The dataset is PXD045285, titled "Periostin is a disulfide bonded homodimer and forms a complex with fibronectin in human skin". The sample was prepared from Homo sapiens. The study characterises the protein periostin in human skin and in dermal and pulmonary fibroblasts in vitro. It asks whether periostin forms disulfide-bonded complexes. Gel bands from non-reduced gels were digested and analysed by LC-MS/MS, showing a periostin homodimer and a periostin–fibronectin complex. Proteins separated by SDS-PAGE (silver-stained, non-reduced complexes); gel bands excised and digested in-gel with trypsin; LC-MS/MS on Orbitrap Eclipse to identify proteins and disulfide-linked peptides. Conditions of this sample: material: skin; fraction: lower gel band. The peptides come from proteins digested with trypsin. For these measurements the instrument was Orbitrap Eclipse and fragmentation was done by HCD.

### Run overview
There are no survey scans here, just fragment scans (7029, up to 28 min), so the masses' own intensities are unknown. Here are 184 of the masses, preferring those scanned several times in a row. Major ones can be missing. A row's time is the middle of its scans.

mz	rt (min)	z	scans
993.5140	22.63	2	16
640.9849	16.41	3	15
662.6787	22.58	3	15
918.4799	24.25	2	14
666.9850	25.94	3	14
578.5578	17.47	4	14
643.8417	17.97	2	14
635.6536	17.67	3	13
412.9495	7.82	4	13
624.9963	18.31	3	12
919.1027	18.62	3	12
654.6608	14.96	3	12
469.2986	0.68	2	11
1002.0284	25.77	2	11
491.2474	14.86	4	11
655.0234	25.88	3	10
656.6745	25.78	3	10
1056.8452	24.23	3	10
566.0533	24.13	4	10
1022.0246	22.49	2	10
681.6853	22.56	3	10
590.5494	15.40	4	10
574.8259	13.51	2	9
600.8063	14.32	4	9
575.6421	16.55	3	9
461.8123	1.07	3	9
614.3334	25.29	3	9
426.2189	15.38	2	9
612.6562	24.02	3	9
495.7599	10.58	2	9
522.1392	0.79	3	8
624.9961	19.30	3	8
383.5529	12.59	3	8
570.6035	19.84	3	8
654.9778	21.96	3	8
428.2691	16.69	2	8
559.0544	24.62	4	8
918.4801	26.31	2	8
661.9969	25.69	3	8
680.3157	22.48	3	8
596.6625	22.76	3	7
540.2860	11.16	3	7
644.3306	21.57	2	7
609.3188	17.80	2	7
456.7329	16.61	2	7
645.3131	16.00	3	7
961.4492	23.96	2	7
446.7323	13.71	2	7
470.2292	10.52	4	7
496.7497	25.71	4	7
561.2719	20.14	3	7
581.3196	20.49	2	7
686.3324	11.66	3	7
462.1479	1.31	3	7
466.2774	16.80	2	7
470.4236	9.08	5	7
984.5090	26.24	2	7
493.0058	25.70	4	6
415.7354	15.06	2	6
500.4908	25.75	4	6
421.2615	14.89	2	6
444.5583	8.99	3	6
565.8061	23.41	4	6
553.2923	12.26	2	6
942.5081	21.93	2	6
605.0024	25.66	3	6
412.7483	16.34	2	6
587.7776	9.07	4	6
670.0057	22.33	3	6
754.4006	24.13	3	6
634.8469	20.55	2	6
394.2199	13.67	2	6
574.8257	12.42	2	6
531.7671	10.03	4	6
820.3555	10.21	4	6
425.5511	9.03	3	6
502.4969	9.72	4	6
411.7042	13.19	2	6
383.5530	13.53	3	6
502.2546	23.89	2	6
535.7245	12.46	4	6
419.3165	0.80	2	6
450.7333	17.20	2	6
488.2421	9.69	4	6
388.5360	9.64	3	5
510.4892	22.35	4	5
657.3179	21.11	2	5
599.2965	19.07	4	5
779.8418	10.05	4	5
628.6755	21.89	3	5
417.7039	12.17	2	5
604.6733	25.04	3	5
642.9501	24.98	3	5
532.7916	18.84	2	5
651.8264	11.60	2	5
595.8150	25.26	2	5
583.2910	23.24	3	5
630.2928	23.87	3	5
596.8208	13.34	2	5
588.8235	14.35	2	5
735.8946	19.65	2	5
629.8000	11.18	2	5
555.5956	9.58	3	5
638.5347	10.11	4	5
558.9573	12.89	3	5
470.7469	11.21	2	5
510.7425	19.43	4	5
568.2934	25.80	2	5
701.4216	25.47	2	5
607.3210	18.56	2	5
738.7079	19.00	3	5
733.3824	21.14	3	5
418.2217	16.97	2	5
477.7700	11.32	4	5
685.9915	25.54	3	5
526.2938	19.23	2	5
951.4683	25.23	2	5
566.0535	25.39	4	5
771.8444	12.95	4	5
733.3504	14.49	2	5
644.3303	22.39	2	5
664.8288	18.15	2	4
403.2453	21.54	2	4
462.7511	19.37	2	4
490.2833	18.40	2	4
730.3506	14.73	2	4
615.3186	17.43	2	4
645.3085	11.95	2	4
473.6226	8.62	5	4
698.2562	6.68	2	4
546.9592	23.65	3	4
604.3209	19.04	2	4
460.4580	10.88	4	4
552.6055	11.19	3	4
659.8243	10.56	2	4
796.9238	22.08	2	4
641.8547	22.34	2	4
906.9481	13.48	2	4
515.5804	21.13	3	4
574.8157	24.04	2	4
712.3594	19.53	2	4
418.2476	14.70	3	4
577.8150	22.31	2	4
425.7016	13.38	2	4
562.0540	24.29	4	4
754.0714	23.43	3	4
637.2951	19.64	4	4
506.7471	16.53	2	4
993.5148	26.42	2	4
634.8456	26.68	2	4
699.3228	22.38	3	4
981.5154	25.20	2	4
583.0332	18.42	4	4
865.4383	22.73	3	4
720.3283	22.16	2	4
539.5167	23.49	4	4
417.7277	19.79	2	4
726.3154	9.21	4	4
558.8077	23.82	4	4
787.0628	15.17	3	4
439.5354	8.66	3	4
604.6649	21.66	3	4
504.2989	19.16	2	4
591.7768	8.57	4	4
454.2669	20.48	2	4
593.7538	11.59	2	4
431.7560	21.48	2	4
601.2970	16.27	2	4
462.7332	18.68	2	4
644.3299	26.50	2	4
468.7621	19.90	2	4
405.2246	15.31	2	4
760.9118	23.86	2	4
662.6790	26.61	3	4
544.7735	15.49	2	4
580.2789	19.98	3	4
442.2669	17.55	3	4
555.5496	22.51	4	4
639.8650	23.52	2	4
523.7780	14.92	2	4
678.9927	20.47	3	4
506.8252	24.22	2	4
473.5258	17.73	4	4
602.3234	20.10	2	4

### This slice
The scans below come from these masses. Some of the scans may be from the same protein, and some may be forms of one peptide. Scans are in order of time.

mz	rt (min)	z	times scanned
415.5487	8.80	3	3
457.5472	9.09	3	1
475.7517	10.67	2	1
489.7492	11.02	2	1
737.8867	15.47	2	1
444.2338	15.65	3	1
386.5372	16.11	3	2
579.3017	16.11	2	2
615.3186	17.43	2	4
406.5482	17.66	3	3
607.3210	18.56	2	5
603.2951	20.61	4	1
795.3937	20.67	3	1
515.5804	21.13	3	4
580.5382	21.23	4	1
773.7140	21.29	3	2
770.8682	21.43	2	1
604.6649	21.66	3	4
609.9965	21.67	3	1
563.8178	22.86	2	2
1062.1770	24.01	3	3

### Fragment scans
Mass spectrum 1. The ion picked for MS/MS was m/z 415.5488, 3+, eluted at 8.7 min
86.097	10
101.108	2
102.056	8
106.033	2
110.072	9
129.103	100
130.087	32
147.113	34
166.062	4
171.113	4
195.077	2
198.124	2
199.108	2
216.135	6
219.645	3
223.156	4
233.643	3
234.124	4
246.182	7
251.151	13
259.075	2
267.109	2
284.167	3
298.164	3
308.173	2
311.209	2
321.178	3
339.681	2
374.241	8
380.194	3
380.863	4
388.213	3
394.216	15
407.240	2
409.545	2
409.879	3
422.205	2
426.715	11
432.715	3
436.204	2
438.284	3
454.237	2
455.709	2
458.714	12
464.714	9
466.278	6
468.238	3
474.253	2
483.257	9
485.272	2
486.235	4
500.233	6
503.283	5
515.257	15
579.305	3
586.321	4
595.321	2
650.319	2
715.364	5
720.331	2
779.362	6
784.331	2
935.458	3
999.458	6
Matches:
1) SKLHEM[Oxidation]EGAVK (confident, 99%)
From: Myosin-11 (MYH11, P35749)
Assignments:
86.097  L/I immonium
101.108  K immonium
102.056  E immonium
110.072  H immonium
129.103  y1-H2O
130.087  y1-NH3
147.113  y1
171.113  int(AV)
198.124  b2-H2O
199.108  b2-NH3
216.135  b2
223.156  int(LH-CO)
233.643  b4^2
246.182  y2
251.151  int(LH)
267.109  int(HE)
298.164  b5^2
311.209  b3-H2O
374.241  y4
380.194  int(LHE)
394.216  parent-CH4SO^3
409.545  parent-H2O^3
409.879  parent-H2O^3 13C
426.715  y8-CH4SO^2
436.204  b7^2
438.284  a4
455.709  b8-H2O^2
458.714  y8^2
464.714  b8^2
466.278  b4
483.257  y9-CH4SO^2
485.272  y5-H2O
500.233  b9^2
503.283  y5
515.257  y9^2
579.305  y10^2
586.321  y6-CH4SO
595.321  b5
650.319  y6
715.364  y7-CH4SO
779.362  y7
935.458  b9-CH4SO
999.458  b9

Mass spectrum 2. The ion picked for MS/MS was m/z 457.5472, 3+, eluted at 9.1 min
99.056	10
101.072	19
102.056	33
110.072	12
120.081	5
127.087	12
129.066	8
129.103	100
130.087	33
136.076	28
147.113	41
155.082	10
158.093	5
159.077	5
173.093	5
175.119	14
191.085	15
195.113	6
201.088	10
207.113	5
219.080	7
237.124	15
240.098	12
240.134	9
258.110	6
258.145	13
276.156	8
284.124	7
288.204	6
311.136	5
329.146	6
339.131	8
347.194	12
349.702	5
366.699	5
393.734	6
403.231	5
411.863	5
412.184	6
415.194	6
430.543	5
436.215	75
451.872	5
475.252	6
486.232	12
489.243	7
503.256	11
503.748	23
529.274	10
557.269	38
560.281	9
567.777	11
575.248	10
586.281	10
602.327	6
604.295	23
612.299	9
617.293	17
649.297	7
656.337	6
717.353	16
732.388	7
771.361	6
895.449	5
Matches:
1) M[Oxidation]AEQYKEQAEK (confident, 99%)
From: Myosin-11 (MYH11, P35749)
Assignments:
101.072  Q immonium
102.056  E immonium
129.103  y1-H2O
130.087  y1-NH3
136.076  Y immonium
147.113  y1
155.082  b2-CH4SO
191.085  a2
219.080  b2
258.145  y2-H2O
276.156  y2
284.124  b3-CH4SO
311.136  int(AEQ-H2O)
329.146  int(AEQ)
347.194  y3
366.699  y6^2
412.184  b4-CH4SO
436.215  parent-CH4SO^3
451.872  parent-NH3^3
475.252  y4
503.256  y8-H2O^2
503.748  y8-NH3^2
567.777  y9-H2O^2
575.248  b5-CH4SO
586.281  y5-H2O
604.295  y5
612.299  y10^2
732.388  y6
895.449  y7

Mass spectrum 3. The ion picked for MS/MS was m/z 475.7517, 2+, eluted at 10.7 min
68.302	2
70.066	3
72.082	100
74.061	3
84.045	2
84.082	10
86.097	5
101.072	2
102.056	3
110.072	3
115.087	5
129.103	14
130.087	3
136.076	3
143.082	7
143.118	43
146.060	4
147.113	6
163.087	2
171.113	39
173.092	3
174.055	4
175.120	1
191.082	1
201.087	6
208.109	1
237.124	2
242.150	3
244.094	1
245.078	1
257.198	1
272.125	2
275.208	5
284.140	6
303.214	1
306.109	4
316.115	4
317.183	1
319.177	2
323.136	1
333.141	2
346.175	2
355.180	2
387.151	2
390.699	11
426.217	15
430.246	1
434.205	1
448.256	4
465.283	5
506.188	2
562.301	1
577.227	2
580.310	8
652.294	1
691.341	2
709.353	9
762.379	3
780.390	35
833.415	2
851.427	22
Matches:
1) VAAEDW[Trp->Kynurenin]KK (fairly confident, 90%)
From: Immunoglobulin heavy constant alpha 1 (IGHA1, P01876) (or a close relative)
Assignments:
72.082  V immonium
84.045  E-H2O immonium
84.082  K-NH3 immonium
102.056  E immonium
115.087  int(AA-CO)
129.103  y1-H2O
130.087  y1-NH3
143.082  int(AA)
143.118  a2
147.113  y1
171.113  b2
173.092  int(AE-CO)
201.087  int(AE)
242.150  b3
245.078  int(ED)
257.198  y2-H2O
272.125  int(AAE)
275.208  y2
306.109  int(DW[Trp->Kynurenin])
316.115  int(AED)
319.177  int(W[Trp->Kynurenin]K)
346.175  y5-H2O^2
355.180  y5^2
387.151  int(AAED)
390.699  y6^2
426.217  y7^2
434.205  int(DW[Trp->Kynurenin]K)
448.256  y3-NH3
465.283  y3
506.188  int(AEDW[Trp->Kynurenin])
562.301  y4-H2O
580.310  y4
691.341  y5-H2O
709.353  y5
762.379  y6-H2O
780.390  y6
833.415  y7-H2O
851.427  y7

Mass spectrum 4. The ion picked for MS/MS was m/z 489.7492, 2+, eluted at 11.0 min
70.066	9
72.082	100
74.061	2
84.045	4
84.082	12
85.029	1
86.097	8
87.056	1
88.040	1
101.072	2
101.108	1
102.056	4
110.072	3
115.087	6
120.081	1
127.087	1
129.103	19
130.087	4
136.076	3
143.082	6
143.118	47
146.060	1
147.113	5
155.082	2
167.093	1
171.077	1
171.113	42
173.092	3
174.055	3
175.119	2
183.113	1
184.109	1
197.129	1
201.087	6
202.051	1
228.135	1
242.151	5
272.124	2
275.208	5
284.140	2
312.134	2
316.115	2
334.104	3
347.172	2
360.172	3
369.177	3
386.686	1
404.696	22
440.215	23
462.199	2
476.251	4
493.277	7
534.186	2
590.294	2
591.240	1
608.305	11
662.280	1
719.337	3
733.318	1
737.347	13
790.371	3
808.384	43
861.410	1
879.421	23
Against scan 3, this peptide measures about 27.99 Da heavier. The peaks in common include that scan's b2, b3, y1 and y2. Shifted by that mass, divided by the ion's charge: scan 3's y3 to 493.277, y4 to 608.305, y5 to 737.347, y5^2 to 369.177, y6 to 808.384.
Matches:
1) VAAEDW[Dioxidation]KK (fairly confident, 90%)
From: Immunoglobulin heavy constant alpha 1 (IGHA1, P01876) (or a close relative)
Assignments:
72.082  V immonium
84.045  E-H2O immonium
84.082  K-NH3 immonium
88.040  D immonium
101.108  K immonium
102.056  E immonium
115.087  int(AA-CO)
129.103  y1-H2O
130.087  y1-NH3
143.082  int(AA)
143.118  a2
147.113  y1
171.113  b2
173.092  int(AE-CO)
201.087  int(AE)
242.151  b3
272.124  int(AAE)
275.208  y2
316.115  int(AED)
334.104  int(DW[Dioxidation])
347.172  int(W[Dioxidation]K)
360.172  y5-H2O^2
369.177  y5^2
404.696  y6^2
440.215  y7^2
462.199  int(DW[Dioxidation]K)
476.251  y3-NH3
493.277  y3
534.186  int(AEDW[Dioxidation])
590.294  y4-H2O
591.240  int(EDW[Dioxidation]K)
608.305  y4
719.337  y5-H2O
737.347  y5
790.371  y6-H2O
808.384  y6
861.410  y7-H2O
879.421  y7

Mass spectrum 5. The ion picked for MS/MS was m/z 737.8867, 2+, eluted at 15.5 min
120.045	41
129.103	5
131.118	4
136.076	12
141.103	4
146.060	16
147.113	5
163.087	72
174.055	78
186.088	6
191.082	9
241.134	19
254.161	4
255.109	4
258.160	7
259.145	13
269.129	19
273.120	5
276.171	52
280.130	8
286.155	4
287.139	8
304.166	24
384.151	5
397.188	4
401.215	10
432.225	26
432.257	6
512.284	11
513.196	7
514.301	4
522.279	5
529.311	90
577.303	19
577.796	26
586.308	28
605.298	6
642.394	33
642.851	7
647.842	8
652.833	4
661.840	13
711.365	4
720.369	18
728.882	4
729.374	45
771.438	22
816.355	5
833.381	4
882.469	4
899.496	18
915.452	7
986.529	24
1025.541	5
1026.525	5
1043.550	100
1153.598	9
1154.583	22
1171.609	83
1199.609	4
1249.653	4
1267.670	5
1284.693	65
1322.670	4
Matches:
1) W[Trp->Kynurenin]LQGSQELPREK (fairly confident, 90%)
From: Immunoglobulin heavy constant alpha 1 (IGHA1, P01876) (or a close relative)
Assignments:
129.103  y1-H2O
147.113  y1
163.087  a1
186.088  int(QG)
254.161  int(PR)
255.109  int(QGS-H2O)
273.120  int(QGS)
276.171  a2
286.155  b2-H2O
304.166  b2
432.225  b3
432.257  y3
512.284  y4-NH3
522.279  y9^2
529.311  y4
577.303  y10-H2O^2
577.796  y10-NH3^2
586.308  y10^2
642.394  y5
642.851  y11^2
728.882  parent-H2O^2
729.374  parent-NH3^2
771.438  y6
816.355  b7-NH3
833.381  b7
882.469  y7-NH3
899.496  y7
986.529  y8
1025.541  y9-H2O
1026.525  y9-NH3
1043.550  y9
1153.598  y10-H2O
1154.583  y10-NH3
1171.609  y10
1199.609  b10
1267.670  y11-NH3
1284.693  y11

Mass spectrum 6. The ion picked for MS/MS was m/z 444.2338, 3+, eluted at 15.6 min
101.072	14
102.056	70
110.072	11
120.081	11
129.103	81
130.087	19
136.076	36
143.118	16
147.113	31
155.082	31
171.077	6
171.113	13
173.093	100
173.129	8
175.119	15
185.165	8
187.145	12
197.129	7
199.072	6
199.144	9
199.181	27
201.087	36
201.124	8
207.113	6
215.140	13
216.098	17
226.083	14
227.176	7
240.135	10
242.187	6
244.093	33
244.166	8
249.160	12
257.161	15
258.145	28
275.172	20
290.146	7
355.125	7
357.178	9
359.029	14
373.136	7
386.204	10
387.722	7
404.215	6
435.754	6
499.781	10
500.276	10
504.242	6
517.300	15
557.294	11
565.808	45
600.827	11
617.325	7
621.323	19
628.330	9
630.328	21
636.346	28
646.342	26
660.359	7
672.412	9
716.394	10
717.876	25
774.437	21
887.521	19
Matches:
1) AENELKELEQK (confident, 99%)
From: Myosin-11 (MYH11, P35749)
Assignments:
101.072  Q immonium
102.056  E immonium
129.103  y1-H2O
130.087  y1-NH3
147.113  y1
173.093  a2
201.087  b2
216.098  int(EN-CO)
226.083  int(EN-H2O)
242.187  int(LK)
244.093  int(EN)
257.161  y2-H2O
258.145  y2-NH3
275.172  y2
355.125  int(ENE-H2O)
357.178  int(NEL)
373.136  int(ENE)
386.204  y3-H2O
387.722  y6^2
404.215  y3
435.754  y7-NH3^2
499.781  y8-H2O^2
500.276  y4-NH3
517.300  y4
557.294  y9-NH3^2
565.808  y9^2
621.323  y10-H2O^2
628.330  y5-H2O
630.328  y10^2
646.342  y5
774.437  y6
887.521  y7

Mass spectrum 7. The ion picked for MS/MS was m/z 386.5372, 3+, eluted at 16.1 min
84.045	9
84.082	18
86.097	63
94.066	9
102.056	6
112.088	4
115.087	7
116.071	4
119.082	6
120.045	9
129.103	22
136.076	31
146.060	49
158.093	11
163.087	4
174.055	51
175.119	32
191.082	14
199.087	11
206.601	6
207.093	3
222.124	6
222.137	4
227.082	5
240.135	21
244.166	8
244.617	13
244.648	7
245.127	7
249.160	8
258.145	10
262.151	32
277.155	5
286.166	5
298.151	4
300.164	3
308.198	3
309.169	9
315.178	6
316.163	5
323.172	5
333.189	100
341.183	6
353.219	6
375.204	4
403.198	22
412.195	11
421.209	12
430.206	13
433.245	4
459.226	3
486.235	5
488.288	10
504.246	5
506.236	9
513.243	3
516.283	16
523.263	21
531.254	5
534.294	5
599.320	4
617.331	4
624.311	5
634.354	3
Matches:
1) EKYLTW[Trp->Kynurenin]ASR (fairly confident, 90%)
From: Immunoglobulin heavy constant alpha 1 (IGHA1, P01876) (or a close relative)
Assignments:
84.045  E-H2O immonium
84.082  K-NH3 immonium
86.097  L/I immonium
102.056  a1
112.088  R-NH3 immonium
136.076  Y immonium
158.093  y1-NH3
175.119  y1
240.135  b2-H2O
245.127  y2-NH3
249.160  int(YL-CO)
258.145  b2
262.151  y2
277.155  int(YL)
309.169  b5-H2O^2
315.178  y3-H2O
316.163  y3-NH3
333.189  y3
403.198  b3-H2O
421.209  b3
506.236  y4-NH3
516.283  b4-H2O
523.263  y4
534.294  b4
617.331  b5-H2O
624.311  y5

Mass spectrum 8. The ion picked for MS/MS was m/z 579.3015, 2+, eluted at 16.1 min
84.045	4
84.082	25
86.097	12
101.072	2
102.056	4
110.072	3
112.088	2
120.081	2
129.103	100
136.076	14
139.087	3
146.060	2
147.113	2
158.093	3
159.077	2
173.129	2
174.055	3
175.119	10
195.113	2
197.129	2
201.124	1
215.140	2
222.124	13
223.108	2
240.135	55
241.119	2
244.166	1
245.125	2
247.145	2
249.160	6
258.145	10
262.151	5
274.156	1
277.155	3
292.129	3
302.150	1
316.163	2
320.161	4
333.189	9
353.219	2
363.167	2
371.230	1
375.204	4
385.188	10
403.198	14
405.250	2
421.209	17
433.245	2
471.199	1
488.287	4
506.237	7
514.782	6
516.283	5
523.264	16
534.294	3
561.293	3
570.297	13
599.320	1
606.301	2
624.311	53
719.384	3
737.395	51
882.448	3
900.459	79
Same neutral mass as scan 7, in a different charge state and at about the same time. The peaks in common include scan 7's b2, b3, b4, y1, y2, y3, y4 and y5.
Matches:
1) EKYLTW[Trp->Kynurenin]ASR (fairly confident, 90%)
From: Immunoglobulin heavy constant alpha 1 (IGHA1, P01876) (or a close relative)
Assignments:
84.045  E-H2O immonium
84.082  K-NH3 immonium
86.097  L/I immonium
102.056  a1
112.088  R-NH3 immonium
136.076  Y immonium
158.093  y1-NH3
159.077  int(AS)
175.119  y1
197.129  int(LT-H2O)
215.140  int(LT)
240.135  b2-H2O
241.119  b2-NH3
245.125  y2-NH3
249.160  int(YL-CO)
258.145  b2
262.151  y2
277.155  int(YL)
292.129  int(TW[Trp->Kynurenin])
316.163  y3-NH3
333.189  y3
363.167  int(TW[Trp->Kynurenin]A)
403.198  b3-H2O
405.250  int(KYL)
421.209  b3
506.237  y4-NH3
514.782  y8^2
516.283  b4-H2O
523.264  y4
534.294  b4
570.297  parent-H2O^2
606.301  y5-H2O
624.311  y5
719.384  y6-H2O
737.395  y6
882.448  y7-H2O
900.459  y7

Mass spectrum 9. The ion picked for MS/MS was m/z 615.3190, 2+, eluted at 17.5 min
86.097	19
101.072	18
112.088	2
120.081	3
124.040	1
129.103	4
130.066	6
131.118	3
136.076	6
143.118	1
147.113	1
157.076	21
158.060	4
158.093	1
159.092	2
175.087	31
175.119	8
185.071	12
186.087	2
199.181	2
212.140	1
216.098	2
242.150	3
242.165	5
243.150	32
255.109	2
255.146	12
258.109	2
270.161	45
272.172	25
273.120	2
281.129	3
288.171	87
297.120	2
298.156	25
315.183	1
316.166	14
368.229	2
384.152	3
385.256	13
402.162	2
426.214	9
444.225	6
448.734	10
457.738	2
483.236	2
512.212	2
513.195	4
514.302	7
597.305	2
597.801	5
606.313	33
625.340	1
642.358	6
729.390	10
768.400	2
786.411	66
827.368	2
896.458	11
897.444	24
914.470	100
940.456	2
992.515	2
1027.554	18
Matches:
1) W[Oxidation]LQGSQELPR (fairly confident, 90%)
From: Immunoglobulin heavy constant alpha 1 (IGHA1, P01876) (or a close relative)
Assignments:
86.097  L/I immonium
101.072  Q immonium
112.088  R-NH3 immonium
158.093  y1-NH3
159.092  W immonium
175.087  a1
175.119  y1
186.087  int(QG)
216.098  int(SQ)
242.150  int(LQ)
255.109  int(QGS-H2O)
255.146  y2-NH3
258.109  int(QE)
272.172  y2
273.120  int(QGS)
288.171  a2
298.156  b2-H2O
316.166  b2
368.229  y3-NH3
385.256  y3
402.162  int(GSQE)
426.214  b3-H2O
444.225  b3
448.734  y8-H2O^2
457.738  y8^2
483.236  b4-H2O
514.302  y4
606.313  parent-H2O^2
642.358  y5
729.390  y6
768.400  y7-H2O
786.411  y7
827.368  b7-H2O
896.458  y8-H2O
897.444  y8-NH3
914.470  y8
940.456  b8-H2O
1027.554  y9

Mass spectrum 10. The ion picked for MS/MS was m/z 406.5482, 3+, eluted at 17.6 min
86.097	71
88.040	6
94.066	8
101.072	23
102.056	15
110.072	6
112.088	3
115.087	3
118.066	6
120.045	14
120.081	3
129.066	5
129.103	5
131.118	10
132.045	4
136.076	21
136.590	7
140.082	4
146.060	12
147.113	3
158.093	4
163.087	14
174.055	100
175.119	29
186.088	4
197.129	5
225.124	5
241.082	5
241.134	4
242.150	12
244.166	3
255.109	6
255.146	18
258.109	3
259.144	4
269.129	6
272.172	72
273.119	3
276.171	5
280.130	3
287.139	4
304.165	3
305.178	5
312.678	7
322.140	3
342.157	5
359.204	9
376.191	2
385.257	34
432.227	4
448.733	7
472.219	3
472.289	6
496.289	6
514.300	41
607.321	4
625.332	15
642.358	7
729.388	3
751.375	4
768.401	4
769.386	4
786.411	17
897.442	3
Compared with scan 5, this peptide measures about 257.14 Da lighter. The peaks in common include scan 5's b2 and b3. Shifted by that mass: that scan's y3 to 175.119 (y1 here), y4 to 272.172 (y2 here), y5 to 385.257 (y3 here), y6 to 514.300 (y4 here), y7 to 642.358 (y5 here).
Matches:
1) W[Trp->Kynurenin]LQGSQELPR (fairly confident, 90%)
From: Immunoglobulin heavy constant alpha 1 (IGHA1, P01876) (or a close relative)
Assignments:
86.097  L/I immonium
101.072  Q immonium
102.056  E immonium
112.088  R-NH3 immonium
136.590  y2^2
158.093  y1-NH3
163.087  a1
175.119  y1
186.088  int(QG)
242.150  int(LQ)
255.109  int(QGS-H2O)
255.146  y2-NH3
258.109  int(QE)
272.172  y2
273.119  int(QGS)
276.171  a2
304.165  b2
312.678  y5-H2O^2
385.257  y3
432.227  b3
448.733  y8-H2O^2
472.219  b4-NH3
496.289  y4-H2O
514.300  y4
625.332  y5-NH3
642.358  y5
729.388  y6
768.401  y7-H2O
769.386  y7-NH3
786.411  y7
897.442  y8-NH3

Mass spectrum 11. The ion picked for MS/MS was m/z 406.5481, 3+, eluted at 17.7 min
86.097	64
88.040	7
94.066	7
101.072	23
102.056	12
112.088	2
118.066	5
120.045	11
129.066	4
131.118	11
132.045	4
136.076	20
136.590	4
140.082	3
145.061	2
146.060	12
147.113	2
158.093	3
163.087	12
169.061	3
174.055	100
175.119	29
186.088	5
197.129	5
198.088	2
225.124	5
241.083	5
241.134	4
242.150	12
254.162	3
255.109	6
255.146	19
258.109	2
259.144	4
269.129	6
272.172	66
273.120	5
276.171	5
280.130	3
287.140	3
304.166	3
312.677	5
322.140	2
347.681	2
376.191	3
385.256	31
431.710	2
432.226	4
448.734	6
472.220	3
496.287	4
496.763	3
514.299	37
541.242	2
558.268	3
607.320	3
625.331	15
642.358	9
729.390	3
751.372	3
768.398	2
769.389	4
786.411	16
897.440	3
Same precursor as scan 10 and at about the same time. The peaks in common include scan 10's y1, y2, y2^2, y3, y4, y5, y6 and y7.
Matches:
1) W[Trp->Kynurenin]LQGSQELPR (fairly confident, 90%)
From: Immunoglobulin heavy constant alpha 1 (IGHA1, P01876) (or a close relative)
Assignments:
86.097  L/I immonium
101.072  Q immonium
102.056  E immonium
112.088  R-NH3 immonium
136.590  y2^2
145.061  int(GS)
158.093  y1-NH3
163.087  a1
175.119  y1
186.088  int(QG)
242.150  int(LQ)
254.162  y2-H2O
255.109  int(QGS-H2O)
255.146  y2-NH3
258.109  int(QE)
272.172  y2
273.120  int(QGS)
276.171  a2
304.166  b2
312.677  y5-H2O^2
385.256  y3
432.226  b3
448.734  y8-H2O^2
472.220  b4-NH3
496.287  y4-H2O
514.299  y4
558.268  b5-H2O
625.331  y5-NH3
642.358  y5
729.390  y6
768.398  y7-H2O
769.389  y7-NH3
786.411  y7
897.440  y8-NH3

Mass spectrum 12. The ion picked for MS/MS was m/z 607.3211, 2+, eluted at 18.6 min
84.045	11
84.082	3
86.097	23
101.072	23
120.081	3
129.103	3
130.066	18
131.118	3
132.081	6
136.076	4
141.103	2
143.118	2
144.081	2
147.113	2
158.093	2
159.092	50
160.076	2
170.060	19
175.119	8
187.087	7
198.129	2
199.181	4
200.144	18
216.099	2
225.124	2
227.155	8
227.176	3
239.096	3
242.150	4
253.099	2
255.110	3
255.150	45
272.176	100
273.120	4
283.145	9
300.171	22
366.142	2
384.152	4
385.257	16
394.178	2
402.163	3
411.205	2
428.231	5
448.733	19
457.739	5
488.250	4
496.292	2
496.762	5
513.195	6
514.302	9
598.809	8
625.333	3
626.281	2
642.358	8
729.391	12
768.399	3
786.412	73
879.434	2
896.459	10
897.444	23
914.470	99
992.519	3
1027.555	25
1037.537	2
Compared with scan 11, the neutral mass is about 3.99 Da lighter. The peaks in common include scan 11's y1, y2, y3, y4, y5, y6 and y7. Moved by the same mass: that scan's b2 to 300.171, b3 to 428.231.
Matches:
1) WLQGSQELPR (confident, 99%)
From: Immunoglobulin heavy constant alpha 1 (IGHA1, P01876) (or a close relative)
Assignments:
84.045  E-H2O immonium
86.097  L/I immonium
101.072  Q immonium
158.093  y1-NH3
159.092  W immonium
175.119  y1
216.099  int(SQ)
242.150  int(LQ)
255.110  int(QGS-H2O)
272.176  y2
273.120  int(QGS)
300.171  b2
385.257  y3
402.163  int(GSQE)
411.205  b3-NH3
428.231  b3
448.733  y8-H2O^2
457.739  y8^2
496.292  y4-H2O
514.302  y4
598.809  parent-NH3^2
625.333  y5-NH3
642.358  y5
729.391  y6
768.399  y7-H2O
786.412  y7
896.459  y8-H2O
897.444  y8-NH3
914.470  y8
1027.555  y9

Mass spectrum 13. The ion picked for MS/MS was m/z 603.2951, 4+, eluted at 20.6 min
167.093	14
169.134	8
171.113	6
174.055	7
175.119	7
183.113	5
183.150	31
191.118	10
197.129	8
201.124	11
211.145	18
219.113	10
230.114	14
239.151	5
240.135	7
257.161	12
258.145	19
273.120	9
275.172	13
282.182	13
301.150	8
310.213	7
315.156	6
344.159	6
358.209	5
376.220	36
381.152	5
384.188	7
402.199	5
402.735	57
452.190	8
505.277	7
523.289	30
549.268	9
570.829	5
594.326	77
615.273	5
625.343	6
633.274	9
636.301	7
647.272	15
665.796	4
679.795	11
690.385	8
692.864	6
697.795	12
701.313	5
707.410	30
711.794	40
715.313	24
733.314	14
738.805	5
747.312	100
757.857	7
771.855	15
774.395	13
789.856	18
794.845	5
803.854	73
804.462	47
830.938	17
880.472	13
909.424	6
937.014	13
Matches:
1) KGDTFSC[Carbamidomethyl]M[Oxidation]VGH[Carbamidomethyl]EALPLAFTQK (leaning, 70%)
From: Immunoglobulin heavy constant alpha 1 (IGHA1, P01876), if the peptide is right
Assignments:
183.150  int(LP-CO)
191.118  int(AF-CO)
211.145  int(LP)
219.113  int(AF)
230.114  int(TQ)
257.161  y2-H2O
258.145  y2-NH3
275.172  y2
282.182  int(ALP)
301.150  b3
358.209  y3-H2O
376.220  y3
381.152  int(GH[Carbamidomethyl]E)
384.188  b4-H2O
402.199  b4
402.735  y7^2
452.190  int(GH[Carbamidomethyl]EA)
505.277  y4-H2O
523.289  y4
549.268  b5
594.326  y5
636.301  b6
647.272  b11^2
690.385  y6-NH3
707.410  y6
711.794  b12^2
738.805  b13-NH3^2
747.312  b13^2
794.845  b14-H2O^2
803.854  b14^2
804.462  y7

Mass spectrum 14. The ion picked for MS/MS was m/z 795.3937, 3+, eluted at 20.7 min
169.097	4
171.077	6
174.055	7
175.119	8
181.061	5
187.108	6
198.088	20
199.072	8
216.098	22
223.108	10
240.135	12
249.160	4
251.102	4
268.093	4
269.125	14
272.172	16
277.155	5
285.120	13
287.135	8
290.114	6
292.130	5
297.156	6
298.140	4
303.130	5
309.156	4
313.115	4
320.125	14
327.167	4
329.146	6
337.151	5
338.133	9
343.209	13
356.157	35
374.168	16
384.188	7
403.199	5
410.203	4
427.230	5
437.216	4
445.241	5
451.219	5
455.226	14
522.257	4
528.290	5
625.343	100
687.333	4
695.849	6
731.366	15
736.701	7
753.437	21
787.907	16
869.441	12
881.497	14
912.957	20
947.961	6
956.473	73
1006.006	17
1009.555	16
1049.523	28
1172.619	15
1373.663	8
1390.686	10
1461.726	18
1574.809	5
Matches:
1) ASQSVSSYLAW[Dioxidation]YQQKPGQAPR (fairly confident, 90%)
From: Immunoglobulin kappa variable 3D-11 (IGKV3D-11, A0A0A0MRZ8) (or a close relative)
Assignments:
169.097  int(AP)
175.119  y1
187.108  int(SV)
198.088  int(SQ-H2O)
216.098  int(SQ)
223.108  int(SY-CO)
249.160  int(YL-CO)
251.102  int(SY)
269.125  b3-H2O
272.172  y2
277.155  int(YL)
285.120  int(SQS-H2O)
287.135  b3
290.114  int(AW[Dioxidation])
292.130  int(YQ)
297.156  int(QAP)
303.130  int(SQS)
320.125  int(SSY-H2O)
338.133  int(SSY)
343.209  y3
356.157  b4-H2O
374.168  b4
403.199  int(LAW[Dioxidation])
451.219  int(SSYL)
455.226  b5-H2O
528.290  y5
625.343  y6
687.333  y11-NH3^2
695.849  y11^2
731.366  y12^2
753.437  y7
787.907  y13^2
869.441  y14^2
881.497  y8
912.957  y15^2
947.961  y16-NH3^2
956.473  y16^2
1006.006  y17^2
1009.555  y9
1049.523  y18^2
1172.619  y10
1373.663  y11-NH3
1390.686  y11
1461.726  y12
1574.809  y13

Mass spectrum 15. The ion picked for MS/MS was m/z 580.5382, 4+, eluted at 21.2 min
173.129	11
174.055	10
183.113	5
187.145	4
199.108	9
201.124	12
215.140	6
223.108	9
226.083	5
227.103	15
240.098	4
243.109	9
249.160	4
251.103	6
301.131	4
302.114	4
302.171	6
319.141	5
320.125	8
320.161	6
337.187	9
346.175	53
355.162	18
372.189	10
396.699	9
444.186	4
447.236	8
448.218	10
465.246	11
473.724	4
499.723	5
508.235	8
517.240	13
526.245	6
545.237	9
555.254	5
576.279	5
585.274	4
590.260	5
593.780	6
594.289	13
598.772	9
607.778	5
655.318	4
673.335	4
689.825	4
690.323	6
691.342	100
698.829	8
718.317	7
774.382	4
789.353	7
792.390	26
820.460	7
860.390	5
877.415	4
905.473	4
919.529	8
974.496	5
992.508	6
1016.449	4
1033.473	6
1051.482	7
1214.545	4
Matches:
1) QSNNKYAASSYLSLTPEQW[Trp->Kynurenin]K (fairly confident, 90%)
From: Immunoglobulin lambda-1 light chain (P0DOX8) (or a close relative)
Assignments:
173.129  int(LS-CO)
183.113  int(LS-H2O)
187.145  int(LT-CO)
199.108  int(TP)
201.124  int(LS)
215.140  int(LT)
223.108  int(SY-CO)
227.103  int(PE)
251.103  int(SY)
302.171  int(SLT)
319.141  int(QW[Trp->Kynurenin])
320.161  y2-NH3
337.187  y2
346.175  y5^2
355.162  int(PEQ)
396.699  y6^2
444.186  b4
447.236  y3-H2O
448.218  y3-NH3
465.246  y3
473.724  b9-H2O^2
517.240  b10-H2O^2
526.245  b10^2
545.237  int(PEQW[Trp->Kynurenin])
555.254  b5-NH3
576.279  parent-NH3^4
594.289  y4
598.772  b11-H2O^2
607.778  b11^2
655.318  b12-H2O^2
673.335  y5-H2O
691.342  y5
698.829  b13-H2O^2
718.317  b6-NH3
774.382  y6-H2O
789.353  b7-NH3
792.390  y6
860.390  b8-NH3
877.415  b8
905.473  y7
974.496  y8-H2O
992.508  y8
1033.473  b10-H2O
1051.482  b10
1214.545  b11

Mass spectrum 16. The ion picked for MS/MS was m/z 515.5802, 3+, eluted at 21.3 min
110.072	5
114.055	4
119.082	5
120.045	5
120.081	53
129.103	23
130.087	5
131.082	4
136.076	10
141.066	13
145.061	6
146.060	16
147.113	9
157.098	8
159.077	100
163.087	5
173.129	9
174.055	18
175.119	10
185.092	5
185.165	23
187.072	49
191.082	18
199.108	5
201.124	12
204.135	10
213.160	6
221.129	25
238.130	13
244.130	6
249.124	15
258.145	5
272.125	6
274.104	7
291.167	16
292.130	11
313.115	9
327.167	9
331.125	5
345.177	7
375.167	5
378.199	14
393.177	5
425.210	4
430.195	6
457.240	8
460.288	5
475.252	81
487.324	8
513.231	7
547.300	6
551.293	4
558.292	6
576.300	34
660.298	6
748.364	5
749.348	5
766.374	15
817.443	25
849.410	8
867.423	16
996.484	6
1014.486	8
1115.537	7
Matches:
1) DASGVTFTW[Trp->Kynurenin]TPSSGK (fairly confident, 90%)
From: Immunoglobulin heavy constant alpha 1 (IGHA1, P01876)
Assignments:
120.081  F immonium
129.103  y1-H2O
130.087  y1-NH3
145.061  int(SG)
147.113  y1
157.098  int(GV)
159.077  a2
173.129  int(VT-CO)
185.092  int(PS)
187.072  b2
199.108  int(TP)
201.124  int(VT)
204.135  y2
221.129  int(TF-CO)
238.130  y5^2
244.130  int(SGV)
249.124  int(TF)
258.145  int(GVT)
272.125  int(PSS)
274.104  b3
291.167  y3
292.130  int(TW[Trp->Kynurenin])
313.115  b4-H2O
331.125  b4
345.177  int(SGVT)
375.167  int(TW[Trp->Kynurenin]T-H2O)
378.199  y4
393.177  int(TW[Trp->Kynurenin]T)
425.210  y8-H2O^2
430.195  b5
457.240  y5-H2O
475.252  y5
513.231  b6-H2O
558.292  y6-H2O
576.300  y6
660.298  b7-H2O
748.364  y7-H2O
749.348  y7-NH3
766.374  y7
849.410  y8-H2O
867.423  y8
996.484  y9-H2O
1014.486  y9
1115.537  y10

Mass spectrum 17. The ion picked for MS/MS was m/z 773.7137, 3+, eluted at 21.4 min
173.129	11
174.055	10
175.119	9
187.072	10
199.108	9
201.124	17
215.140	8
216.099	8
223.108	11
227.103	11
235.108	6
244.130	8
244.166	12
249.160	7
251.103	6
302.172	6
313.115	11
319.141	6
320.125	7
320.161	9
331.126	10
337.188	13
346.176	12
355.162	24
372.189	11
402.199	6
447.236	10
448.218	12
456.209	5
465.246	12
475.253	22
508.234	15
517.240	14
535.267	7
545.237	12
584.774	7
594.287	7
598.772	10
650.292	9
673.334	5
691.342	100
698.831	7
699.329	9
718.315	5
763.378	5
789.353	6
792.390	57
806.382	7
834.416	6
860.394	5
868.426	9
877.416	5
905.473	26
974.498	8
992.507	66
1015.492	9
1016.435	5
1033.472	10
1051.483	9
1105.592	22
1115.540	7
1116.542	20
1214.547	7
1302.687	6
Same neutral mass as scan 15, at another charge and at about the same time. Recurring here: that scan's y2, y3, y4, y5, y5^2, y6, y7 and y8.
Matches:
1) QSNNKYAASSYLSLTPEQW[Trp->Kynurenin]K (fairly confident, 90%)
From: Immunoglobulin lambda-1 light chain (P0DOX8) (or a close relative)
Assignments:
173.129  int(LS-CO)
199.108  int(TP)
201.124  int(LS)
215.140  int(LT)
216.099  b2
223.108  int(SY-CO)
227.103  int(PE)
235.108  int(YA)
251.103  int(SY)
302.172  int(SLT)
313.115  b3-NH3
319.141  int(QW[Trp->Kynurenin])
320.161  y2-NH3
337.188  y2
346.176  y5^2
355.162  int(PEQ)
447.236  y3-H2O
448.218  y3-NH3
456.209  int(TPEQ)
465.246  y3
517.240  b10-H2O^2
545.237  int(PEQW[Trp->Kynurenin])
594.287  y4
598.772  b11-H2O^2
673.334  y5-H2O
691.342  y5
698.831  b13-H2O^2
699.329  b13-H2O^2 13C
718.315  b6-NH3
789.353  b7-NH3
792.390  y6
806.382  b7
860.394  b8-NH3
877.416  b8
905.473  y7
974.498  y8-H2O
992.507  y8
1033.472  b10-H2O
1051.483  b10
1105.592  y9
1214.547  b11

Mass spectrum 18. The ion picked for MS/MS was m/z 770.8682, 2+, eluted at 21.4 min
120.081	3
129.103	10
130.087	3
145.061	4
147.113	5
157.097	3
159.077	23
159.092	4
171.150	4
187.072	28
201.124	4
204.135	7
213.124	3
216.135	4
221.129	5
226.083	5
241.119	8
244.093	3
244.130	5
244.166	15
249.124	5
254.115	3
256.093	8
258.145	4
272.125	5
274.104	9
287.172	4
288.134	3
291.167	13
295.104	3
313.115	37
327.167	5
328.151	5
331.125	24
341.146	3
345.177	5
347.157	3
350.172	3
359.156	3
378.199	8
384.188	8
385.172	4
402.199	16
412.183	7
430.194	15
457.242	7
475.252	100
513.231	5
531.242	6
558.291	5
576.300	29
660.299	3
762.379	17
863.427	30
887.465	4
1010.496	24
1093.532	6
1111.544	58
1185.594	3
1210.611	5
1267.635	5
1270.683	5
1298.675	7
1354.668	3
Relative to scan 16, this peptide measures about 4.00 Da lighter. The peaks in common include scan 16's b4, b5, y1, y2, y3, y4, y5 and y6. Moved by the same mass: scan 16's y7 to 762.379, y8 to 863.427, y9 to 1010.496, y10 to 1111.544.
Matches:
1) DASGVTFTWTPSSGK (confident, 99%)
From: Immunoglobulin heavy constant alpha 1 (IGHA1, P01876)
Assignments:
120.081  F immonium
129.103  y1-H2O
130.087  y1-NH3
145.061  int(SG)
147.113  y1
157.097  int(GV)
159.077  a2
159.092  W immonium
187.072  b2
201.124  int(VT)
204.135  y2
221.129  int(TF-CO)
244.130  int(SGV)
249.124  int(TF)
254.115  int(PSS-H2O)
256.093  b3-H2O
258.145  int(GVT)
272.125  int(PSS)
274.104  b3
288.134  int(TW)
291.167  y3
313.115  b4-H2O
331.125  b4
345.177  int(SGVT)
350.172  int(TFT)
378.199  y4
402.199  a5
412.183  b5-H2O
430.194  b5
457.242  y5-H2O
475.252  y5
513.231  b6-H2O
531.242  b6
558.291  y6-H2O
576.300  y6
660.299  b7-H2O
762.379  y7
863.427  y8
1010.496  y9
1093.532  y10-H2O
1111.544  y10
1210.611  y11
1267.635  y12
1354.668  y13

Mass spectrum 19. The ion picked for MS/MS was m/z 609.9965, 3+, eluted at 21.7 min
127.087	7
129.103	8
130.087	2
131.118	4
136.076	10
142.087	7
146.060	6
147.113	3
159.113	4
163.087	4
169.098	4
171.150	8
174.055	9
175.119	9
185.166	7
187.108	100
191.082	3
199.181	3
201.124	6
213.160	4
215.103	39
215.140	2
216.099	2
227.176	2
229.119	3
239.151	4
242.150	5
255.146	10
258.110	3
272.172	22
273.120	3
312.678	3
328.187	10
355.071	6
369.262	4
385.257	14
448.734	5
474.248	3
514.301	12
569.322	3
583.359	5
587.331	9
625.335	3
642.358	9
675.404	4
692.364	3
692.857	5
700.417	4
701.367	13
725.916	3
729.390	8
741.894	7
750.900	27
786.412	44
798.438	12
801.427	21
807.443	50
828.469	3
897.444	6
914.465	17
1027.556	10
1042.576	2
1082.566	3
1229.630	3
Relative to scan 12, this peptide measures about 614.34 Da heavier. Shared peaks include that scan's y2, y3, y4, y5, y6, y7, y8 and y9. Moved by the same mass: scan 12's b3 to 1042.576 (b8 here).
Matches:
1) DVLVRW[Dioxidation]LQGSQELPR (fairly confident, 90%)
From: Immunoglobulin heavy constant alpha 1 (IGHA1, P01876) (or a close relative)
Assignments:
175.119  y1
185.166  int(VL-CO)
187.108  a2
213.160  int(VL)
215.103  b2
216.099  int(SQ)
242.150  int(LQ)
255.146  y2-NH3
258.110  int(QE)
272.172  y2
273.120  int(QGS)
312.678  y5-H2O^2
328.187  b3
369.262  int(LVR)
385.257  y3
448.734  y8-H2O^2
474.248  int(VRW[Dioxidation])
514.301  y4
583.359  b5
587.331  int(LVRW[Dioxidation])
625.335  y5-NH3
642.358  y5
692.364  y11-H2O^2
692.857  y11-NH3^2
701.367  y11^2
729.390  y6
741.894  y12-H2O^2
750.900  y12^2
786.412  y7
798.438  y13-H2O^2
801.427  b6
807.443  y13^2
897.444  y8-NH3
914.465  y8
1027.556  y9
1042.576  b8
1082.566  b9-NH3

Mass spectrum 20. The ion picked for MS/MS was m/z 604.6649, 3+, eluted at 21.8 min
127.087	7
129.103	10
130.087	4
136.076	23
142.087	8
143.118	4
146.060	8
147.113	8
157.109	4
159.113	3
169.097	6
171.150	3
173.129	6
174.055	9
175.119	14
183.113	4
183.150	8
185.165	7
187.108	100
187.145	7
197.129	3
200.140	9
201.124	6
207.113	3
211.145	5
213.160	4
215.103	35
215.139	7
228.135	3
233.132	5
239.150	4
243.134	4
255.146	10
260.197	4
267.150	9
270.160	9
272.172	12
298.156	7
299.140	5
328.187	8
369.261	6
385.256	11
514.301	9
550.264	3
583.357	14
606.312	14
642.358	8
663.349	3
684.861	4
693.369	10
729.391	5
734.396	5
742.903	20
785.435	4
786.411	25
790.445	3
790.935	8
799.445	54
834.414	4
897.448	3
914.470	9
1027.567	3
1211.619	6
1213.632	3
Against scan 9, this peptide measures about 582.35 Da heavier. The peaks in common include scan 9's y1, y2, y3, y4, y5, y6, y7 and y8.
Matches:
1) DVLVRW[Oxidation]LQGSQELPR (leaning, 75%)
From: Immunoglobulin heavy constant alpha 1 (IGHA1, P01876) (or a close relative), if the peptide is right
Assignments:
157.109  y1-H2O
175.119  y1
183.150  int(LP-CO)
185.165  int(VL-CO)
187.108  a2
211.145  int(LP)
213.160  int(VL)
215.103  b2
215.139  int(EL-CO)
243.134  int(EL)
255.146  y2-NH3
272.172  y2
328.187  b3
369.261  int(LVR)
385.256  y3
514.301  y4
583.357  b5
606.312  y10-H2O^2
642.358  y5
684.861  y11-NH3^2
693.369  y11^2
729.391  y6
734.396  y12-NH3^2
742.903  y12^2
785.435  b6
786.411  y7
790.445  y13-H2O^2
790.935  y13-NH3^2
799.445  y13^2
897.448  y8-NH3
914.470  y8
1211.619  y10-H2O

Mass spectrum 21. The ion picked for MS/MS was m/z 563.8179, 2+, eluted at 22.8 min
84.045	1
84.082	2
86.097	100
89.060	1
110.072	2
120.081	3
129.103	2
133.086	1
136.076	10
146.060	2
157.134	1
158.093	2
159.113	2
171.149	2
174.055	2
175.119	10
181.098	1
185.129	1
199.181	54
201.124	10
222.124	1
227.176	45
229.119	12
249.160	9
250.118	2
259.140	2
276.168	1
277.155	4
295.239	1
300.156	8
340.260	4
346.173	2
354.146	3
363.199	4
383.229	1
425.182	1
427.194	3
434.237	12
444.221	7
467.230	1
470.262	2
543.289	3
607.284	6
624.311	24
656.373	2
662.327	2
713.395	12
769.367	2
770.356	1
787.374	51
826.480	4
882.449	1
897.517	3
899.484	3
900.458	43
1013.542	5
Matches:
1) LLIYW[Trp->Kynurenin]ASTR (fairly confident, 90%)
From: Immunoglobulin kappa variable 4-1 (IGKV4-1, P06312)
Assignments:
86.097  L/I immonium
136.076  Y immonium
158.093  y1-NH3
175.119  y1
199.181  a2
227.176  b2
249.160  int(IY-CO)
259.140  y2-NH3
276.168  y2
277.155  int(IY)
340.260  b3
346.173  y3-NH3
354.146  int(YW[Trp->Kynurenin])
363.199  y3
425.182  int(YW[Trp->Kynurenin]A)
434.237  y4
467.230  int(IYW[Trp->Kynurenin])
607.284  y5-NH3
624.311  y5
769.367  y6-H2O
787.374  y6
882.449  y7-H2O
900.458  y7
1013.542  y8

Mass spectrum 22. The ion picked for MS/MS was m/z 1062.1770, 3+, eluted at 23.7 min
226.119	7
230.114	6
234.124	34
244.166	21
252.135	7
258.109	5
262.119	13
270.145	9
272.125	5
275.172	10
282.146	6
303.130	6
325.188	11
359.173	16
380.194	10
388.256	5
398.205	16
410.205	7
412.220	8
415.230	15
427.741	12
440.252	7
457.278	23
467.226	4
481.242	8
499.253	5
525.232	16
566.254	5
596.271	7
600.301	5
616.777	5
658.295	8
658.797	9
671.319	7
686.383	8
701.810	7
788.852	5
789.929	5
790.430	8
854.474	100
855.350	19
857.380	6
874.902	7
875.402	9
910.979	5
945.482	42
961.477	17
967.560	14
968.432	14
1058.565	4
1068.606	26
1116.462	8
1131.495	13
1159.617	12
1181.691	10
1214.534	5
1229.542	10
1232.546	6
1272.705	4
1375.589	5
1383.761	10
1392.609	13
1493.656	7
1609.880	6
Matches: unidentified

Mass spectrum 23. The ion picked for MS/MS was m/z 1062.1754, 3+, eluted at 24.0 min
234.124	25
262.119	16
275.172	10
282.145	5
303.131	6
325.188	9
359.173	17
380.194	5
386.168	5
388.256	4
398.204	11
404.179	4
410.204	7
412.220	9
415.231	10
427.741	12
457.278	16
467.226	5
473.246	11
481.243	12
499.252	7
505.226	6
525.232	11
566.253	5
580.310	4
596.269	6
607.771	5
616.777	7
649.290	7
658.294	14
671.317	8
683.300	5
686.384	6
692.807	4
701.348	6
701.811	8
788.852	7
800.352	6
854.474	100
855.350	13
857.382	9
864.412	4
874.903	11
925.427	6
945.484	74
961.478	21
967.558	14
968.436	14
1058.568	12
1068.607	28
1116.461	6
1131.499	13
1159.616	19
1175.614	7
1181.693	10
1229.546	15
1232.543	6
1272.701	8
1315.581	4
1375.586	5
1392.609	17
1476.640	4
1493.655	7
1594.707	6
Matches: unidentified

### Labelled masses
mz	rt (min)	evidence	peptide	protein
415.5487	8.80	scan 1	SKLHEM[Oxidation]EGAVK	MYH11
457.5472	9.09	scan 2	M[Oxidation]AEQYKEQAEK	MYH11
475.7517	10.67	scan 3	VAAEDW[Trp->Kynurenin]KK	IGHA1 (or a close relative)
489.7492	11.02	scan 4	VAAEDW[Dioxidation]KK	IGHA1 (or a close relative)
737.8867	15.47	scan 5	W[Trp->Kynurenin]LQGSQELPREK	IGHA1 (or a close relative)
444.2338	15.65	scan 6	AENELKELEQK	MYH11
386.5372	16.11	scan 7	EKYLTW[Trp->Kynurenin]ASR	IGHA1 (or a close relative)
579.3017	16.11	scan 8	EKYLTW[Trp->Kynurenin]ASR	IGHA1 (or a close relative)
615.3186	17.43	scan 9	W[Oxidation]LQGSQELPR	IGHA1 (or a close relative)
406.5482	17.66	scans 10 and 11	W[Trp->Kynurenin]LQGSQELPR	IGHA1 (or a close relative)
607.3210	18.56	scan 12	WLQGSQELPR	IGHA1 (or a close relative)
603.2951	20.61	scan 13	KGDTFSC[Carbamidomethyl]M[Oxidation]VGH[Carbamidomethyl]EALPLAFTQK (uncertain)	IGHA1, if the peptide is right
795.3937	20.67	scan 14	ASQSVSSYLAW[Dioxidation]YQQKPGQAPR	IGKV3D-11 (or a close relative)
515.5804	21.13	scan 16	DASGVTFTW[Trp->Kynurenin]TPSSGK	IGHA1
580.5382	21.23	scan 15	QSNNKYAASSYLSLTPEQW[Trp->Kynurenin]K	Immunoglobulin lambda-1 light chain (P0DOX8) (or a close relative)
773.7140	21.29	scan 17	QSNNKYAASSYLSLTPEQW[Trp->Kynurenin]K	Immunoglobulin lambda-1 light chain (P0DOX8) (or a close relative)
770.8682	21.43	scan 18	DASGVTFTWTPSSGK	IGHA1
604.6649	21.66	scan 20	DVLVRW[Oxidation]LQGSQELPR (uncertain)	IGHA1 (or a close relative), if the peptide is right
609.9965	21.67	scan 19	DVLVRW[Dioxidation]LQGSQELPR	IGHA1 (or a close relative)
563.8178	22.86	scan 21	LLIYW[Trp->Kynurenin]ASTR	IGKV4-1
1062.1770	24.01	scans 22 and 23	unknown	-

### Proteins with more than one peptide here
- Scans 1, 2 and 6: 3 peptides of Myosin-11 (MYH11, P35749). These scans cover residues 871-881, 1799-1809 and 1864-1874 of its 1972 residues.
- Scans 3, 4, 5, 7, 8, 9, 10, 11, 12, 16, 18 and 19: 6 peptides of Immunoglobulin heavy constant alpha 1 (IGHA1, P01876). These scans cover residues 154-168, 259-282 and 300-307 of its 398 residues. 5 of the peptides could also come from a close relative. Scans 13 and 20 may belong here too.